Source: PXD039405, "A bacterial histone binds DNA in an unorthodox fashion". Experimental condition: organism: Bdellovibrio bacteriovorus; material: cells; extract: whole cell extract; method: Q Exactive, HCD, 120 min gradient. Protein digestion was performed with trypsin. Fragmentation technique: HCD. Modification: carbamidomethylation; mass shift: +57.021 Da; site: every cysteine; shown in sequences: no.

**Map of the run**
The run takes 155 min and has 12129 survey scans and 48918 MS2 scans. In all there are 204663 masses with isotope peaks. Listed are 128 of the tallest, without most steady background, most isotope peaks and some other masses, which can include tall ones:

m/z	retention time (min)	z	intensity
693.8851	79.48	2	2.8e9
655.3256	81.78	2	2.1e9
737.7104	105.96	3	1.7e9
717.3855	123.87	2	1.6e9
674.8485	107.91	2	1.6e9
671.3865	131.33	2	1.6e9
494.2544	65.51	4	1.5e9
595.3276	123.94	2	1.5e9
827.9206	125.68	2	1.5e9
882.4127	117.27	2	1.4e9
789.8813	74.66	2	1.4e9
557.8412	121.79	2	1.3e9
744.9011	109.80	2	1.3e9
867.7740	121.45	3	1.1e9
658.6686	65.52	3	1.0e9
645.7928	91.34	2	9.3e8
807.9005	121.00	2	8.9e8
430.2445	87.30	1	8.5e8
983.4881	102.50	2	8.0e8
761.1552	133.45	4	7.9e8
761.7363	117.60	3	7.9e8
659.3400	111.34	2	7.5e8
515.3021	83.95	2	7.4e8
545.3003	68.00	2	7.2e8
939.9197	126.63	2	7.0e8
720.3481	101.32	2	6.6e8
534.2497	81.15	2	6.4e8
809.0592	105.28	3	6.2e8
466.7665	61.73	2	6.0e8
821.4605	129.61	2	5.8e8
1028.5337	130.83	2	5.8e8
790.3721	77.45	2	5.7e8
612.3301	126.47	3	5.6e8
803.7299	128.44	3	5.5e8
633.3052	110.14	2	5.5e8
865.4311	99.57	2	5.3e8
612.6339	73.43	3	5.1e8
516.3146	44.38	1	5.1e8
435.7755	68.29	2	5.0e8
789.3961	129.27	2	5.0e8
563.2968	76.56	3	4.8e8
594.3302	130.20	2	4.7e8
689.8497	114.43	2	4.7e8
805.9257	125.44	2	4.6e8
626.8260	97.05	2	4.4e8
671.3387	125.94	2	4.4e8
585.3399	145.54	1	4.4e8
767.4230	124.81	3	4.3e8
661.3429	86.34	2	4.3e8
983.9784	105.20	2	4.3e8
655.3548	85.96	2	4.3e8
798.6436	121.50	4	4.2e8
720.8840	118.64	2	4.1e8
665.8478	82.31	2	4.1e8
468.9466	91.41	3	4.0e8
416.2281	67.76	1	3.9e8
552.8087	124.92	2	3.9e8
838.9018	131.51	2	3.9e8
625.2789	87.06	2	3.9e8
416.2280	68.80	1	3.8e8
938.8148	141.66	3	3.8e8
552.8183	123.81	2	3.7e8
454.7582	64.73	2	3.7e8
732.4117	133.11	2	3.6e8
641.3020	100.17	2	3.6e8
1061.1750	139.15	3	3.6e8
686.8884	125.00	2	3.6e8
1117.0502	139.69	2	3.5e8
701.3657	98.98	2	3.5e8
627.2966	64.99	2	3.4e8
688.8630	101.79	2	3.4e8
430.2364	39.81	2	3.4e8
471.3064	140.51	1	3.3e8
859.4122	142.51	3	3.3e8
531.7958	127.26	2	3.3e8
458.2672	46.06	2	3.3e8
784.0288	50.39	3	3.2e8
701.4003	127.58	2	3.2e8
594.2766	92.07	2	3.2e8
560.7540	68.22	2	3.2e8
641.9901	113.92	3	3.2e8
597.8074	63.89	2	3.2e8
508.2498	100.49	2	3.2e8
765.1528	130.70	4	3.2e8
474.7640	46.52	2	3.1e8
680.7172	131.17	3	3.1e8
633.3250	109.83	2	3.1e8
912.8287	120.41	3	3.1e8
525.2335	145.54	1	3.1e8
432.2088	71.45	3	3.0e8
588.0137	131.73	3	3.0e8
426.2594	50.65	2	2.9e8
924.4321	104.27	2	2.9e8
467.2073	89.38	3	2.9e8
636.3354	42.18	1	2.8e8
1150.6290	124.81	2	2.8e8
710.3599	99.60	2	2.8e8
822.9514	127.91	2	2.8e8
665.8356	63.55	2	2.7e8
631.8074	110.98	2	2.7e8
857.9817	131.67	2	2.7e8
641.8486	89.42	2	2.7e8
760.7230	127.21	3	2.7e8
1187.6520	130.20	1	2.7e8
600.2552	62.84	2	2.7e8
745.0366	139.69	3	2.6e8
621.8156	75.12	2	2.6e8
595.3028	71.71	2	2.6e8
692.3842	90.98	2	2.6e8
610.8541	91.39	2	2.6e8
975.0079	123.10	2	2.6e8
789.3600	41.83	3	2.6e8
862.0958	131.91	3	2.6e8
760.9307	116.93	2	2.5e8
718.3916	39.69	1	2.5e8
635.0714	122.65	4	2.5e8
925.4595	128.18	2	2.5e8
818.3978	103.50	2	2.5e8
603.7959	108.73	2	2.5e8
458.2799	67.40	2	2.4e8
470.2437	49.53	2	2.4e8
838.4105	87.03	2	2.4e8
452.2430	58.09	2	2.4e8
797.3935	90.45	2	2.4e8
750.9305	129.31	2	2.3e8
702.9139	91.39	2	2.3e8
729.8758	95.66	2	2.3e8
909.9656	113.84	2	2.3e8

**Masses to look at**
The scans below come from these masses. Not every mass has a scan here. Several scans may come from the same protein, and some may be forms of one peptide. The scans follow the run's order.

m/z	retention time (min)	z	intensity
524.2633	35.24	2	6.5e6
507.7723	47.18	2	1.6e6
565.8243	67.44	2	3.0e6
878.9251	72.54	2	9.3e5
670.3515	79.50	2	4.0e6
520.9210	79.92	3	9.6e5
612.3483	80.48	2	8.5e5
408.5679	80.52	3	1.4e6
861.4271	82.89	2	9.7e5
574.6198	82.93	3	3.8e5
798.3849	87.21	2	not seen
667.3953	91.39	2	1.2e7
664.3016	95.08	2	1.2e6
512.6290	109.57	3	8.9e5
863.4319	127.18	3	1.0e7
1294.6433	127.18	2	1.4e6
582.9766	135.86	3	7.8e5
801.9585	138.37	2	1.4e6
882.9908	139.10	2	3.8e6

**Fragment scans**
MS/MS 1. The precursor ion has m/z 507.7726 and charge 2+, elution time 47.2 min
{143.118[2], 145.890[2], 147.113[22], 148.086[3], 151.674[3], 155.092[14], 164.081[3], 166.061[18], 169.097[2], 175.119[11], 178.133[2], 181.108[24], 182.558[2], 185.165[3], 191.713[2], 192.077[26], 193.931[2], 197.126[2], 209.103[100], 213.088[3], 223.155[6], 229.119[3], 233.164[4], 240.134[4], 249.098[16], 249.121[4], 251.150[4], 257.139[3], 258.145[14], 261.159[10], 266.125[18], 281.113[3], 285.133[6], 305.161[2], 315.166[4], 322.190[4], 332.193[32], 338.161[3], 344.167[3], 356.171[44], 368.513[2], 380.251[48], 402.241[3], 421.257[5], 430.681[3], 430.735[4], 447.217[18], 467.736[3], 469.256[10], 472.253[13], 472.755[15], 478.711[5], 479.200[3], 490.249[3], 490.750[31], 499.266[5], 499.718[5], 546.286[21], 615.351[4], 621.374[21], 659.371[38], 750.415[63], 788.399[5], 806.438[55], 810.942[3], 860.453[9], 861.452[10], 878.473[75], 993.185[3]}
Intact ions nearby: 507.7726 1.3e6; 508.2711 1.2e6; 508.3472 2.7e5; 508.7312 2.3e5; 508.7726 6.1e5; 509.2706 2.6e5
Labelled peaks: y1 +K (147.113), y3 +GQ (332.193), y4 +D (447.217), y5 +V (546.286), y6 +I (659.371), y7 +F (806.438), y8²⁺ +H (472.253), b2 +AH (209.103), b3 +F (356.171), b4 +I (469.256), y2-NH3 (258.145), y3-NH3 (315.166), b3-H2O (338.161), a2 (181.108), int FI-CO (233.164), int HF-CO (257.139), int FI (261.159), int HF (285.133), y8²⁺ iso1 (472.755)
Likeliest peptide: AHFIVDGQK
Certainty: almost certain
Close rivals: none found

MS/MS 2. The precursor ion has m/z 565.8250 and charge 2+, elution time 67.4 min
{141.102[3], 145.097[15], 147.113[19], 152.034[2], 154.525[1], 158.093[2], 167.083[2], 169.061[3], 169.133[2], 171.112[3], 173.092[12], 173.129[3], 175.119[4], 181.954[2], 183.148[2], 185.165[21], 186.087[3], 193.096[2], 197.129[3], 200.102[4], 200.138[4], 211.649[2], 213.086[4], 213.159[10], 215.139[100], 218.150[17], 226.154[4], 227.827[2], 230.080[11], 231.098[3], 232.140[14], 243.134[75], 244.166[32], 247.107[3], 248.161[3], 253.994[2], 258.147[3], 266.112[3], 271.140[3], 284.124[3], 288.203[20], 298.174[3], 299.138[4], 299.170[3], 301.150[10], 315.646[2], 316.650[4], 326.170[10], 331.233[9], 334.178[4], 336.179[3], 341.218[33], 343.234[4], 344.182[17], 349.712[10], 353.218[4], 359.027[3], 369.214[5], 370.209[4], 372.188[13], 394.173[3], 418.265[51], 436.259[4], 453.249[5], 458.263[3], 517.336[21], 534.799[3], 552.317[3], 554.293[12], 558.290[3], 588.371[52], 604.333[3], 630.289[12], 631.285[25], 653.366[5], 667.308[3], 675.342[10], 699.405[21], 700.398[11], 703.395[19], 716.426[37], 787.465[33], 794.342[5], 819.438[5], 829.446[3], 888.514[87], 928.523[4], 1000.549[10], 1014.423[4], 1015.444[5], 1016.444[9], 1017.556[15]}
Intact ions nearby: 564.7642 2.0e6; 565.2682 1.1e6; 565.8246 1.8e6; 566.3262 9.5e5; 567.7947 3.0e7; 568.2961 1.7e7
Labelled peaks: y1 +K (147.113), y2 +A (218.150), y3 +L (331.233), y4 +S (418.265), y5 +V (517.336), y6 +A (588.371), y7 +Q (716.426), y8 +A (787.465), y9 +T (888.514), y10 +E (1017.556), b2 +LE (243.134), b3 +T (344.182), y2-H2O (200.138), y7-NH3 (699.405), y7-H2O²⁺ (349.712), b3-H2O (326.170), a2 (215.139), int TA-CO (145.097), int AV (171.112), int TA (173.092), int AQ (200.102), int ET-H2O (213.086), int ET (231.098), int AVS (258.147), int AQA (271.140), int QAV (299.170), int TAQ (301.150), int AQAV (370.209), int TAQA (372.188)
Likeliest peptide: LETAQAVSLAK
Certainty: almost certain
Close rivals: none found

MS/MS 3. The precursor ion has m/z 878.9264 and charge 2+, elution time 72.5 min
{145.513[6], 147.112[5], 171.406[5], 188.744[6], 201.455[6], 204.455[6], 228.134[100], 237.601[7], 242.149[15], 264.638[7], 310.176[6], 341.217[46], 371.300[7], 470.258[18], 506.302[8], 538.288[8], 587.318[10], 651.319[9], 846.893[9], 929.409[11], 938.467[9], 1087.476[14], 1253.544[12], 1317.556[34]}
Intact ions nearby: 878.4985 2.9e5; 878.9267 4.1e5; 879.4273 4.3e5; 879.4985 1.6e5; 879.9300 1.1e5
Labelled peaks: y1 +K (147.112), y6 (651.319), y8 +YD (929.409), y10 +SA (1087.476), y12 +TE (1317.556), b2 +VQ (228.134), b3 +I (341.217), int QI (242.149)
Likeliest peptide: VQIVTESAYDTQGM[+15.9949]AK
Certainty: highly likely
Close rivals: none found

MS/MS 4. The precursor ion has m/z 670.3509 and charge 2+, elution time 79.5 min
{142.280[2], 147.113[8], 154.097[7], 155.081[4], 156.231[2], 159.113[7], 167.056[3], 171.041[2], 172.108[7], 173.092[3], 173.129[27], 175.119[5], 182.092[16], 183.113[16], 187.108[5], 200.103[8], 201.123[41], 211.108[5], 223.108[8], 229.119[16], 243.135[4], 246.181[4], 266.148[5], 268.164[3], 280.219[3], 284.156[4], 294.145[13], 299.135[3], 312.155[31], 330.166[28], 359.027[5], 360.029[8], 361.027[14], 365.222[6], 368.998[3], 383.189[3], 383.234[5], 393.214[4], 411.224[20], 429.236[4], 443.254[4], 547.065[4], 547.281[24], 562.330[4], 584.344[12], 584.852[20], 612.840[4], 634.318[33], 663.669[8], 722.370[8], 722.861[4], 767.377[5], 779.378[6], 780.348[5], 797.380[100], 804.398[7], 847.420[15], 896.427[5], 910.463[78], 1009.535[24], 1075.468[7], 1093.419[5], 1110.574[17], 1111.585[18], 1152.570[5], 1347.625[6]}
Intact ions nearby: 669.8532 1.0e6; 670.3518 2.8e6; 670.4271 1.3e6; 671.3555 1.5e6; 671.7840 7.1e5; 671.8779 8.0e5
Labelled peaks: y1 +R (175.119), y5 (547.281), y6 +S (634.318), y7 +Y (797.380), y8 +L (910.463), y9 +V (1009.535), y10 +T (1110.574), b2 +EV (229.119), b3 +T (330.166), b4 +V (429.236), y7-H2O (779.378), y7-NH3 (780.348), b2-H2O (211.108), b3-H2O (312.155), b4-H2O (411.224), a2 (201.123), y10 iso1 (1111.585)
Likeliest peptide: EVTVLYSPSSTR with an M+1 precursor
Certainty: almost certain
Close rivals: none found

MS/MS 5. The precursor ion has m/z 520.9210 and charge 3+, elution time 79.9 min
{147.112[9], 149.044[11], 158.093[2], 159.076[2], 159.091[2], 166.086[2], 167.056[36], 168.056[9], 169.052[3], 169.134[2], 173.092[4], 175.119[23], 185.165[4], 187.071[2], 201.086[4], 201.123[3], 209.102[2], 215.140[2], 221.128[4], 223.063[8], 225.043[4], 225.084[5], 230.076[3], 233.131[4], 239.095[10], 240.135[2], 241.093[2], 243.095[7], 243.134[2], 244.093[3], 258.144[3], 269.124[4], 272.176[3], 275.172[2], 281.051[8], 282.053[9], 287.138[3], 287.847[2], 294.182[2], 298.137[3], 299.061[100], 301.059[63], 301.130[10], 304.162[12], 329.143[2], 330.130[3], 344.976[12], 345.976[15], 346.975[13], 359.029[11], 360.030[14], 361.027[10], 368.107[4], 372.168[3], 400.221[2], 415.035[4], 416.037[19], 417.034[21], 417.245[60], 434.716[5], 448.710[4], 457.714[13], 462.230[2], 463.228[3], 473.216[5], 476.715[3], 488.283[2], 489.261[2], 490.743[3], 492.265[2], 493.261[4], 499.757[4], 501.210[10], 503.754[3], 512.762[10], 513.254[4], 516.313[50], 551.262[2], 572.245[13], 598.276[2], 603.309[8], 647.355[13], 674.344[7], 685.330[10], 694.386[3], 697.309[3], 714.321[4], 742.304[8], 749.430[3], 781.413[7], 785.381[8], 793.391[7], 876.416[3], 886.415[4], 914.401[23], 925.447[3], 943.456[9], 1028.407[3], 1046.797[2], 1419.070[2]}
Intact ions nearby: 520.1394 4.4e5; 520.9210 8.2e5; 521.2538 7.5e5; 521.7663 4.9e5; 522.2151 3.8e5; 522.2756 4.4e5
Labelled peaks: y1 +R (175.119), y2 +E (304.162), y3 +I (417.245), y4 +V (516.313), y5 +M (647.355), y7 +ND (876.416), b2 +AE (201.086), b4 +YH (501.210), b5 +A (572.245), b6 +L (685.330), b8 +ND (914.401), y1-NH3 (158.093), y2-NH3 (287.138), y3-NH3 (400.221), b9-NH3 (1028.407), a2 (173.092), a4 (473.216), int YHA (372.168)
Likeliest peptide: AEYHALNDMVIER
Certainty: almost certain
Close rivals: none found

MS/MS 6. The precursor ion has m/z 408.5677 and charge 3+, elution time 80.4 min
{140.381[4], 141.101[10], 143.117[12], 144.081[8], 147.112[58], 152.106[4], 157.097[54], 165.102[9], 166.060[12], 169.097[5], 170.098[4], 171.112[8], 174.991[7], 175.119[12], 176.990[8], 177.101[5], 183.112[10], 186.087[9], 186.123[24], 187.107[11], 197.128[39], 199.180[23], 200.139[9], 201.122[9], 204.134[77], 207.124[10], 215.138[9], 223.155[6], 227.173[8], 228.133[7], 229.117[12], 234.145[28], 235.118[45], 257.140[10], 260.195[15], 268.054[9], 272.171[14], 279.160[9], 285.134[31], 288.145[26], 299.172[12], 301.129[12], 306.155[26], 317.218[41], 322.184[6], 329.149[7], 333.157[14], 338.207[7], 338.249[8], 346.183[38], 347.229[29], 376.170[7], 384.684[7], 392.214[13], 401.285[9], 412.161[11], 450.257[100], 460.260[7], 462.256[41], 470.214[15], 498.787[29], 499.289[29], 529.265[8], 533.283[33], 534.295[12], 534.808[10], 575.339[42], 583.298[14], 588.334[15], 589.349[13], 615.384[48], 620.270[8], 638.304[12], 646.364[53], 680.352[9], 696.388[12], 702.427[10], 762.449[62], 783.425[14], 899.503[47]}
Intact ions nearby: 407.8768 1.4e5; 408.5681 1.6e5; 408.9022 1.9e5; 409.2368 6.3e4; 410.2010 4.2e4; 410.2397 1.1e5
Labelled peaks: y1 +K (147.112), y2 +G (204.134), y3 +L (317.218), y6 +GQL (615.384), y7 +F (762.449), y8 +H (899.503), y8²⁺ (450.257), y9²⁺ +P (498.787), y10²⁺ +A (534.295), b2 +GV (157.097), b3 +A (228.133), y2-H2O (186.123), y2-NH3 (187.107), a3 (200.139), int GQL (299.172), int APH (306.155), int FGQ (333.157), int HFGQ (470.214), int PHFGQL (680.352), y9²⁺ iso1 (499.289)
Likeliest peptide: GVAPHFGQLLGK
Certainty: almost certain
Close rivals: none found

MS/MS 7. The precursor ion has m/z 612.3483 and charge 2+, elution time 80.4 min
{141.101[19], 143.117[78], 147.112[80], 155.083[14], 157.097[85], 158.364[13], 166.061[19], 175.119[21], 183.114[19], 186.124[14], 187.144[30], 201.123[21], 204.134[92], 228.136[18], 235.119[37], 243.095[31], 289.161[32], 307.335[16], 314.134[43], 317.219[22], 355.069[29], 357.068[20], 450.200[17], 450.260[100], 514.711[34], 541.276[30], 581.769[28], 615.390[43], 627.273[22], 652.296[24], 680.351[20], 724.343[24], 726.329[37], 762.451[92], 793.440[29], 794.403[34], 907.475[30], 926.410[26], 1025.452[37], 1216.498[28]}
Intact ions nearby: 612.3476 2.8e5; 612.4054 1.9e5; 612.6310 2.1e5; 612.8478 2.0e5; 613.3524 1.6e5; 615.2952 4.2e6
Same neutral mass as scan 6, at another charge and at about the same time. Recurring here: that scan's b2, b3, y1, y2, y3, y6, y7 and y8²⁺.
Labelled peaks: y1 +K (147.112), y2 +G (204.134), y3 +L (317.219), y6 +GQL (615.390), y7 +F (762.451), y8²⁺ +H (450.260), b2 +GV (157.097), b3 +A (228.136), b8 (794.403), b9 +L (907.475), y2-H2O (186.124), int PH (235.119), int PHFGQL (680.351)
Likeliest peptide: GVAPHFGQLLGK
Certainty: almost certain
Close rivals: none found

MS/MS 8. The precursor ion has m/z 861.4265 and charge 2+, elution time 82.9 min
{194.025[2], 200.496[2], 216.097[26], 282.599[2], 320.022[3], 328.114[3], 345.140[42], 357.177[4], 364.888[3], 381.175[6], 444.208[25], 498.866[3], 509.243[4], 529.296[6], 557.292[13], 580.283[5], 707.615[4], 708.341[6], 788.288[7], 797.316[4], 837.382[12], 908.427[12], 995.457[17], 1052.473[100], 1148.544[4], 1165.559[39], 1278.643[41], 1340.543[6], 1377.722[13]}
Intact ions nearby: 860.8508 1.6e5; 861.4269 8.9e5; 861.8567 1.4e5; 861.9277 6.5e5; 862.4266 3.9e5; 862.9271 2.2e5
Labelled peaks: y5 (509.243), y6 +A (580.283), y7 +Q (708.341), y8 +E (837.382), y9 +A (908.427), y10 +S (995.457), y11 +G (1052.473), y12 +I (1165.559), y13 +L (1278.643), y14 +V (1377.722), b2 +SQ (216.097), b3 +E (345.140), b4 +V (444.208), b5 +L (557.292), b3-NH3 (328.114), a5 (529.296), int QEV (357.177)
Likeliest peptide: SQEVLIGSAEQAGGGYR
Certainty: almost certain
Close rivals: none found

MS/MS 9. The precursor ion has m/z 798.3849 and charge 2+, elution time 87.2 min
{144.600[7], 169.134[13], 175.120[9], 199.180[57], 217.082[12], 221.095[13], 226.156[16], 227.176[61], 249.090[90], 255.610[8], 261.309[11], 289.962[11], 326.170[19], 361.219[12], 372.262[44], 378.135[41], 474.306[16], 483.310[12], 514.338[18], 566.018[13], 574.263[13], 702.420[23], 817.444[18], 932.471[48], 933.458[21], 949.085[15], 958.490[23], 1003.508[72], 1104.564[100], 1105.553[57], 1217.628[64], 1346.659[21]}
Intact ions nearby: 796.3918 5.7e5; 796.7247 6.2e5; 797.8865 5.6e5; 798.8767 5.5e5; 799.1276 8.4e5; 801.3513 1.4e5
Labelled peaks: y1 +R (175.120), y3 +VS (361.219), y4 +I (474.306), y6 +EV (702.420), y7 +D (817.444), y8 +D (932.471), y9 +A (1003.508), y10 +T (1104.564), y11 +L (1217.628), y12 +E (1346.659), b2 +M[+15.9949]T (249.090), b3 +E (378.135), b5-H2O (574.263), a2 (221.095)
Likeliest peptide: M[+15.9949]TELTADDEVIVSR with an M+1 precursor
Certainty: almost certain
Close rivals: none found

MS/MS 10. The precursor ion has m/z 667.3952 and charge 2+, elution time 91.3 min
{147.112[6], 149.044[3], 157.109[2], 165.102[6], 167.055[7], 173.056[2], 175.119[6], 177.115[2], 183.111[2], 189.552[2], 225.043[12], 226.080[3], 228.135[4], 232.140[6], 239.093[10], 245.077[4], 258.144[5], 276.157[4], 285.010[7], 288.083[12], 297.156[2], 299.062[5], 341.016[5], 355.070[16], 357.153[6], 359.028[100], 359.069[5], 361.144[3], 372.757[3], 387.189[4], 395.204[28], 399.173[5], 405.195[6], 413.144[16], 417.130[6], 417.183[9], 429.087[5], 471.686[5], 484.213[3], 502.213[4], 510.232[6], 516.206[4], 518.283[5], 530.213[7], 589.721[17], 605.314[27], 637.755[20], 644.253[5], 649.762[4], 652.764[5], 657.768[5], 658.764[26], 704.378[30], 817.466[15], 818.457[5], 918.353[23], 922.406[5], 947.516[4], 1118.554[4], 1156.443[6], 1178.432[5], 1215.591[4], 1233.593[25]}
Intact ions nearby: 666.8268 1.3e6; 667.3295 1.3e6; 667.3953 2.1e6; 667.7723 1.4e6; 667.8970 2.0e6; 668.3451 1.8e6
Labelled peaks: none made
Likeliest peptide: no reliable match

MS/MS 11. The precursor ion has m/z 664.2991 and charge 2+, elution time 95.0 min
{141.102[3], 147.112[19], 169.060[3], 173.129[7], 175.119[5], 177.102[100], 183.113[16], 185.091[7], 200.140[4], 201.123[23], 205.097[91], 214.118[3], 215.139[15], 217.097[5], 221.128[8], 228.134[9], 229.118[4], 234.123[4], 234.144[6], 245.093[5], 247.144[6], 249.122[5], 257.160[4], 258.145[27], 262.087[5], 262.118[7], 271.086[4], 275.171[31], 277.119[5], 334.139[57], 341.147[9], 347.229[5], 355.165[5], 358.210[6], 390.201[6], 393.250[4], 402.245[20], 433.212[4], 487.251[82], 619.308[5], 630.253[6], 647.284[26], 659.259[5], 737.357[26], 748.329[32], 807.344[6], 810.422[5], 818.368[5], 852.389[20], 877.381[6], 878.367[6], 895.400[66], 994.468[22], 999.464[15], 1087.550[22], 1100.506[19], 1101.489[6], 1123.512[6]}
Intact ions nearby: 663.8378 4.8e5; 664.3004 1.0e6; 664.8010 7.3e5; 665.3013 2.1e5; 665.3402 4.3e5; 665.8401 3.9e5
Labelled peaks: y1 +K (147.112), y2 +Q (275.171), y3 +D (390.201), y4 +P (487.251), y5 +C (647.284), y6 +T (748.329), y7 +F (895.400), y8 +V (994.468), y9 +E (1123.512), b2 +GF (205.097), b3 +E (334.139), b4 +V (433.212), y2-H2O (257.160), y2-NH3 (258.145), y5-NH3 (630.253), y7-H2O (877.381), y7-NH3 (878.367), a2 (177.102), int EV-CO (201.123), int FT-CO (221.128), int EV (229.118), int VF (247.144), int FT (249.122), int TC (262.087), int FE (277.119), int PDQ (341.147)
Likeliest peptide: GFEVFTCPDQK
Certainty: highly likely
Close rivals: none found

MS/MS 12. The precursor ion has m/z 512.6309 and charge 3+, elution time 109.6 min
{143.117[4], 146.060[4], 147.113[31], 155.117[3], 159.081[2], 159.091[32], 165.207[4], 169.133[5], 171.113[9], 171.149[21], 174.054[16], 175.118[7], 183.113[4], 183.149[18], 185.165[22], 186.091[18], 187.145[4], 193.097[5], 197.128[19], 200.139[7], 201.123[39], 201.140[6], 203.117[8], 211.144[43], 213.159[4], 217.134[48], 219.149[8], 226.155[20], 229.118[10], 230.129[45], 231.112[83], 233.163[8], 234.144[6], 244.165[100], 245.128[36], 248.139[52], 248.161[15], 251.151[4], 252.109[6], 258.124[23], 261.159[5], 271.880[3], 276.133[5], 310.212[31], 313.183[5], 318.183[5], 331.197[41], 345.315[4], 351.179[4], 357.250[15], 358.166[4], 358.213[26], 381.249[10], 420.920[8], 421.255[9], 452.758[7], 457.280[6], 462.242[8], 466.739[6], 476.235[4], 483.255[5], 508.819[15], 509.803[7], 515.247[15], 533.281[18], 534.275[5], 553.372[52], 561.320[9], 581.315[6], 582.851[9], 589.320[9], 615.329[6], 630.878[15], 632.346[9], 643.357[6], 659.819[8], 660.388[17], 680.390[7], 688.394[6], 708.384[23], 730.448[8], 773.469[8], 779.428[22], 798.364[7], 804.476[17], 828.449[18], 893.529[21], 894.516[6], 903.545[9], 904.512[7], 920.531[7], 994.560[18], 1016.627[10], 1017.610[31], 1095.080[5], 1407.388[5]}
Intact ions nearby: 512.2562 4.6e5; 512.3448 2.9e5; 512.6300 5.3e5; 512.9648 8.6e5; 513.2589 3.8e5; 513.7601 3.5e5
Labelled peaks: y1 +K (147.113), y2 +P (244.165), y3 +L (357.250), y5 +PV (553.372), y7 +NH (804.476), y8 +V (903.545), y9 +L (1016.627), y9²⁺ (508.819), y11²⁺ +PF (630.878), y11³⁺ (420.920), b2 +QF (276.133), y2-H2O (226.155), b2-H2O (258.124), b5-H2O (615.329), b7-H2O (828.449), b8-H2O²⁺ (483.255), b10-H2O²⁺ (581.315), a2 (248.139), int PVL (310.212), int VNH (351.179), int PFL (358.213), int PFLV (457.280), int PFLVNH (708.384), y11³⁺ iso1 (421.255)
Likeliest peptide: QFPFLVNHPVLPK
Certainty: almost certain
Close rivals: none found

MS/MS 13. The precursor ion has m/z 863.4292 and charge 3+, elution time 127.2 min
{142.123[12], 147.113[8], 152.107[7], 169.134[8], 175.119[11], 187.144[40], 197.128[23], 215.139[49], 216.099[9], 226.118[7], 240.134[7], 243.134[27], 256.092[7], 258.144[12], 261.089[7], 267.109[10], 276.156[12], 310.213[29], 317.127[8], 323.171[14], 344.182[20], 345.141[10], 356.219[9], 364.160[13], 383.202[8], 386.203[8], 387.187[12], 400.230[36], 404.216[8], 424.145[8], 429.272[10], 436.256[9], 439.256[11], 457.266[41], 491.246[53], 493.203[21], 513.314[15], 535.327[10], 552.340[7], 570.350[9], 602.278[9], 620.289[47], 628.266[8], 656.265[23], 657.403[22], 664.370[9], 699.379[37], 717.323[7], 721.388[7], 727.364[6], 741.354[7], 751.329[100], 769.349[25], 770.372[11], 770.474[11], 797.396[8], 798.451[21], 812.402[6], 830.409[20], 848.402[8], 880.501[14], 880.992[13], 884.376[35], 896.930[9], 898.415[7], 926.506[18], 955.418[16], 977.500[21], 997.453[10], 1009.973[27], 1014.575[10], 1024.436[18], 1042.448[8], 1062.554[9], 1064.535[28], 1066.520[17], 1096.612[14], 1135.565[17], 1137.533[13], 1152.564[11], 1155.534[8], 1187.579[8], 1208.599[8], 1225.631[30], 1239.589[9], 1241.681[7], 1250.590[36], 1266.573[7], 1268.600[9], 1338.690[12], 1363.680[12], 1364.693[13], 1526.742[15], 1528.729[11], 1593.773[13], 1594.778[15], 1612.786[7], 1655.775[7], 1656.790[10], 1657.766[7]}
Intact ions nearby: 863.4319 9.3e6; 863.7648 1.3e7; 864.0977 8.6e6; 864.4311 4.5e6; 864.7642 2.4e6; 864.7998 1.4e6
Labelled peaks: y1 +K (147.113), y2 +E (276.156), y3 +Q (404.216), y4 +S (491.246), y5 +E (620.289), y6 +M (751.329), y8 +LL (977.500), y9 +S (1064.535), y10 +A (1135.565), y11 +D (1250.590), y12 +I (1363.680), y13 +Y (1526.742), y14 +E (1655.775), y15²⁺ +H (896.930), y17²⁺ +PE (1009.973), y18²⁺ +I (1066.520), y20²⁺ +LE (1187.579), b2 +LT (215.139), b4 +LE (457.266), b5 +I (570.350), b9 (1062.554), b11 +YI (1338.690), b12²⁺ +D (727.364), y2-H2O (258.144), y3-H2O (386.203), y3-NH3 (387.187), y5-H2O (602.278), b2-H2O (197.128), b3-H2O (310.213), b4-H2O (439.256), b5-H2O (552.340), b14-H2O (1593.773), b14-H2O²⁺ (797.396), a2 (187.144), a4 (429.272), int SQ (216.099), int LE (243.134), int ME (261.089), int EH (267.109), int TLE (344.182), int ESQ (345.141), int LEI (356.219), int PEH (364.160), int PEHE (493.203), int PEHEY (656.265), int PEHEYI (769.349), y12 iso1 (1364.693), b14-H2O iso1 (1594.778), y14 iso1 (1656.790)
Likeliest peptide: LTLEIPEHEYIDASLLMESQEK
Certainty: almost certain
Close rivals: none found

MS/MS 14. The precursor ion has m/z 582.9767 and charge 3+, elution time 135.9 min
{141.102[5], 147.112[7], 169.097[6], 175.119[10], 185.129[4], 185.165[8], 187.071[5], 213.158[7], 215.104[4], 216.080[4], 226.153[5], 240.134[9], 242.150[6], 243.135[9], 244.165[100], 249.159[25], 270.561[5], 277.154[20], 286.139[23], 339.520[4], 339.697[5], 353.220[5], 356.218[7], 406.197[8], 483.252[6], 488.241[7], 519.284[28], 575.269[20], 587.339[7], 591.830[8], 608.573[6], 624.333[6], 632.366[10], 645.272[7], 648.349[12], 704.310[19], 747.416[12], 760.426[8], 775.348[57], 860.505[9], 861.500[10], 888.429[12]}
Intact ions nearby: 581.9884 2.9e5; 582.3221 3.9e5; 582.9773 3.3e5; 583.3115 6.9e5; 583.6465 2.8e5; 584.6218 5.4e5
Labelled peaks: y1 +K (147.112), y2 +P (244.165), y4 +ED (488.241), y5 +S (575.269), y6 +E (704.310), y7 +A (775.348), y8 +I (888.429), b2 +YL (277.154), b3 +E (406.197), b4 +L (519.284), b5 +L (632.366), b6 +Q (760.426), a2 (249.159), int IA (185.129), int VI-CO (185.165), int VI (213.158), int LQ (242.150), int LE (243.135), int LEL (356.218)
Likeliest peptide: YLELLQVIAESEDPK
Certainty: almost certain
Close rivals: none found

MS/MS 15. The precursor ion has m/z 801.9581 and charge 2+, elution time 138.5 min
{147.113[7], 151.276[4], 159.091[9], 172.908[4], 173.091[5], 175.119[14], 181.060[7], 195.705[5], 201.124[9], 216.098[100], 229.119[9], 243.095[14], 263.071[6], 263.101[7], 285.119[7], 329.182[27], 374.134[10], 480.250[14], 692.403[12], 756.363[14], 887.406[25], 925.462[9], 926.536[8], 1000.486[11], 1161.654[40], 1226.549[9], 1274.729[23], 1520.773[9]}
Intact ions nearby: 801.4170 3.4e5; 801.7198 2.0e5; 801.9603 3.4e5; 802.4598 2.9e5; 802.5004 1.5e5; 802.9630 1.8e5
Labelled peaks: y1 +K (147.113), y4 +FAD (480.250), y6 +LV (692.403), y11 (1161.654), y12 +L (1274.729), b2 +SQ (216.098), b3 +I (329.182), int DL-CO (201.124), int DL (229.119)
Likeliest peptide: SQILGADLILVFADK
Certainty: highly likely
Close rivals: none found

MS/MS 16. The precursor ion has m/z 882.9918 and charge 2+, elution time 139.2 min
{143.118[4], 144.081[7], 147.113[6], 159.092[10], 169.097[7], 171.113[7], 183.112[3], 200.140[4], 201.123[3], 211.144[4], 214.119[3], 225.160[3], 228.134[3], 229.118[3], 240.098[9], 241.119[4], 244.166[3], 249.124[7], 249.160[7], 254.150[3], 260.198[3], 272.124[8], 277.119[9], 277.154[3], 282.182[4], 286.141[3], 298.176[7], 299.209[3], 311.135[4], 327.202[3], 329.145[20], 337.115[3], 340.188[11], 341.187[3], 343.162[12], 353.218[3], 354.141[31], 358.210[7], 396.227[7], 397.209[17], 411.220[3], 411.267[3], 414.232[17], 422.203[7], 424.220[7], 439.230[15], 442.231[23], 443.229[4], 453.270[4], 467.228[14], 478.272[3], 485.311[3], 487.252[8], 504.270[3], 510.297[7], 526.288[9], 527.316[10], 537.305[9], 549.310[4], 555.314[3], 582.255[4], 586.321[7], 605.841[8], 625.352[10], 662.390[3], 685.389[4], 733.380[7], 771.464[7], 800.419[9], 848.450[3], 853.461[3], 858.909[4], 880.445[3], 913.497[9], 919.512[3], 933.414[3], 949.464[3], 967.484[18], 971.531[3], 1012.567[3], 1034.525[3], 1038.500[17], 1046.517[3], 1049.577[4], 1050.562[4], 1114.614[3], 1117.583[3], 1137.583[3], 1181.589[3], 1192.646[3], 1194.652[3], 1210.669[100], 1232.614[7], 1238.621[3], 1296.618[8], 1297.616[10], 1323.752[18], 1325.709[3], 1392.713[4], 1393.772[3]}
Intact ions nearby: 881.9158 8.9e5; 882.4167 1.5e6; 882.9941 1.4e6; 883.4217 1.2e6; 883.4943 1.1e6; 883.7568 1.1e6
Labelled peaks: y1 +K (147.113), y2 +P (244.166), y3 +N (358.210), y4 +E (487.252), y5 +V (586.321), y6 +V (685.389), y7 +D (800.419), y8 +L (913.497), y9 +V (1012.567), y11 +PT (1210.669), y11²⁺ (605.841), y12 +L (1323.752), b3 +DGV (272.124), b4 +G (329.145), b5 +L (442.231), b6 +L (555.314), y3-NH3 (341.187), y11-H2O (1192.646), b4-H2O (311.135), b5-H2O (424.220), b6-H2O (537.305), a5 (414.232), a6 (527.316), int GVG (214.119), int PTV (298.176), int GVGL (327.202), int VEN (343.162), int PTVLD (526.288), int PTVLDV (625.352)
Likeliest peptide: DGVGLLPTVLDVVENPK
Certainty: almost certain
Close rivals: none found

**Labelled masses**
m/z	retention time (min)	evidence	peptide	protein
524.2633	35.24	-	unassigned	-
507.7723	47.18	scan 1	AHFIVDGQK	nadK
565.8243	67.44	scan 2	LETAQAVSLAK	nadK
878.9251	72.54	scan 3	VQIVTESAYDTQGM[+15.9949]AK	DUF2007 domain-containing protein (Q6MJJ5)
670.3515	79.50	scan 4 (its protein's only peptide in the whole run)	EVTVLYSPSSTR with an M+1 precursor	Uncharacterized protein (Q6MIH6) (rests on one peptide)
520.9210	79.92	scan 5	AEYHALNDMVIER	nadK
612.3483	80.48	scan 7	GVAPHFGQLLGK	DUF2007 domain-containing protein (Q6MJJ5)
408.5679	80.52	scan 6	GVAPHFGQLLGK	DUF2007 domain-containing protein (Q6MJJ5)
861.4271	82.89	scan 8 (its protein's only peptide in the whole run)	SQEVLIGSAEQAGGGYR	Uncharacterized protein (Q6MIH6) (rests on one peptide)
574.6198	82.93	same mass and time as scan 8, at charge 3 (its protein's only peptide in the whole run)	SQEVLIGSAEQAGGGYR	Uncharacterized protein (Q6MIH6) (rests on one peptide)
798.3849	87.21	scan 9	M[+15.9949]TELTADDEVIVSR with an M+1 precursor	nadK
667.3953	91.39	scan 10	unassigned	-
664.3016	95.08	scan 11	GFEVFTCPDQK	nadK
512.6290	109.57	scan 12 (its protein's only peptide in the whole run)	QFPFLVNHPVLPK	Uncharacterized protein (Q6MRR0) (rests on one peptide)
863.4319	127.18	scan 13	LTLEIPEHEYIDASLLMESQEK	DUF2007 domain-containing protein (Q6MJJ5)
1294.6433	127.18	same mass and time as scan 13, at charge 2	LTLEIPEHEYIDASLLMESQEK	DUF2007 domain-containing protein (Q6MJJ5)
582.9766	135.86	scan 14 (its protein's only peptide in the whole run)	YLELLQVIAESEDPK	DUF4423 domain-containing protein (Q6MH41) (rests on one peptide)
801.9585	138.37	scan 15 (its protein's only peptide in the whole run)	SQILGADLILVFADK	Outer membrane protein beta-barrel domain-containing protein (Q6MPT5) (rests on one peptide)
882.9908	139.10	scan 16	DGVGLLPTVLDVVENPK	metQ

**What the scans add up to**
- Scans 1, 2, 5, 9 and 11: 5 peptides of NAD kinase (nadK, Q6MII5). These scans cover residues 29-39, 49-59, 153-165 and 252-274 of its 303 residues.
- Scans 3, 6, 7 and 13: 3 peptides of DUF2007 domain-containing protein (Bd2782, Q6MJJ5). These scans cover residues 43-76 and 79-94 of its 163 residues.
- Scans 4 and 8: 2 peptides of Uncharacterized protein (Bd3181, Q6MIH6). These scans cover residues 103-131 of its 157 residues.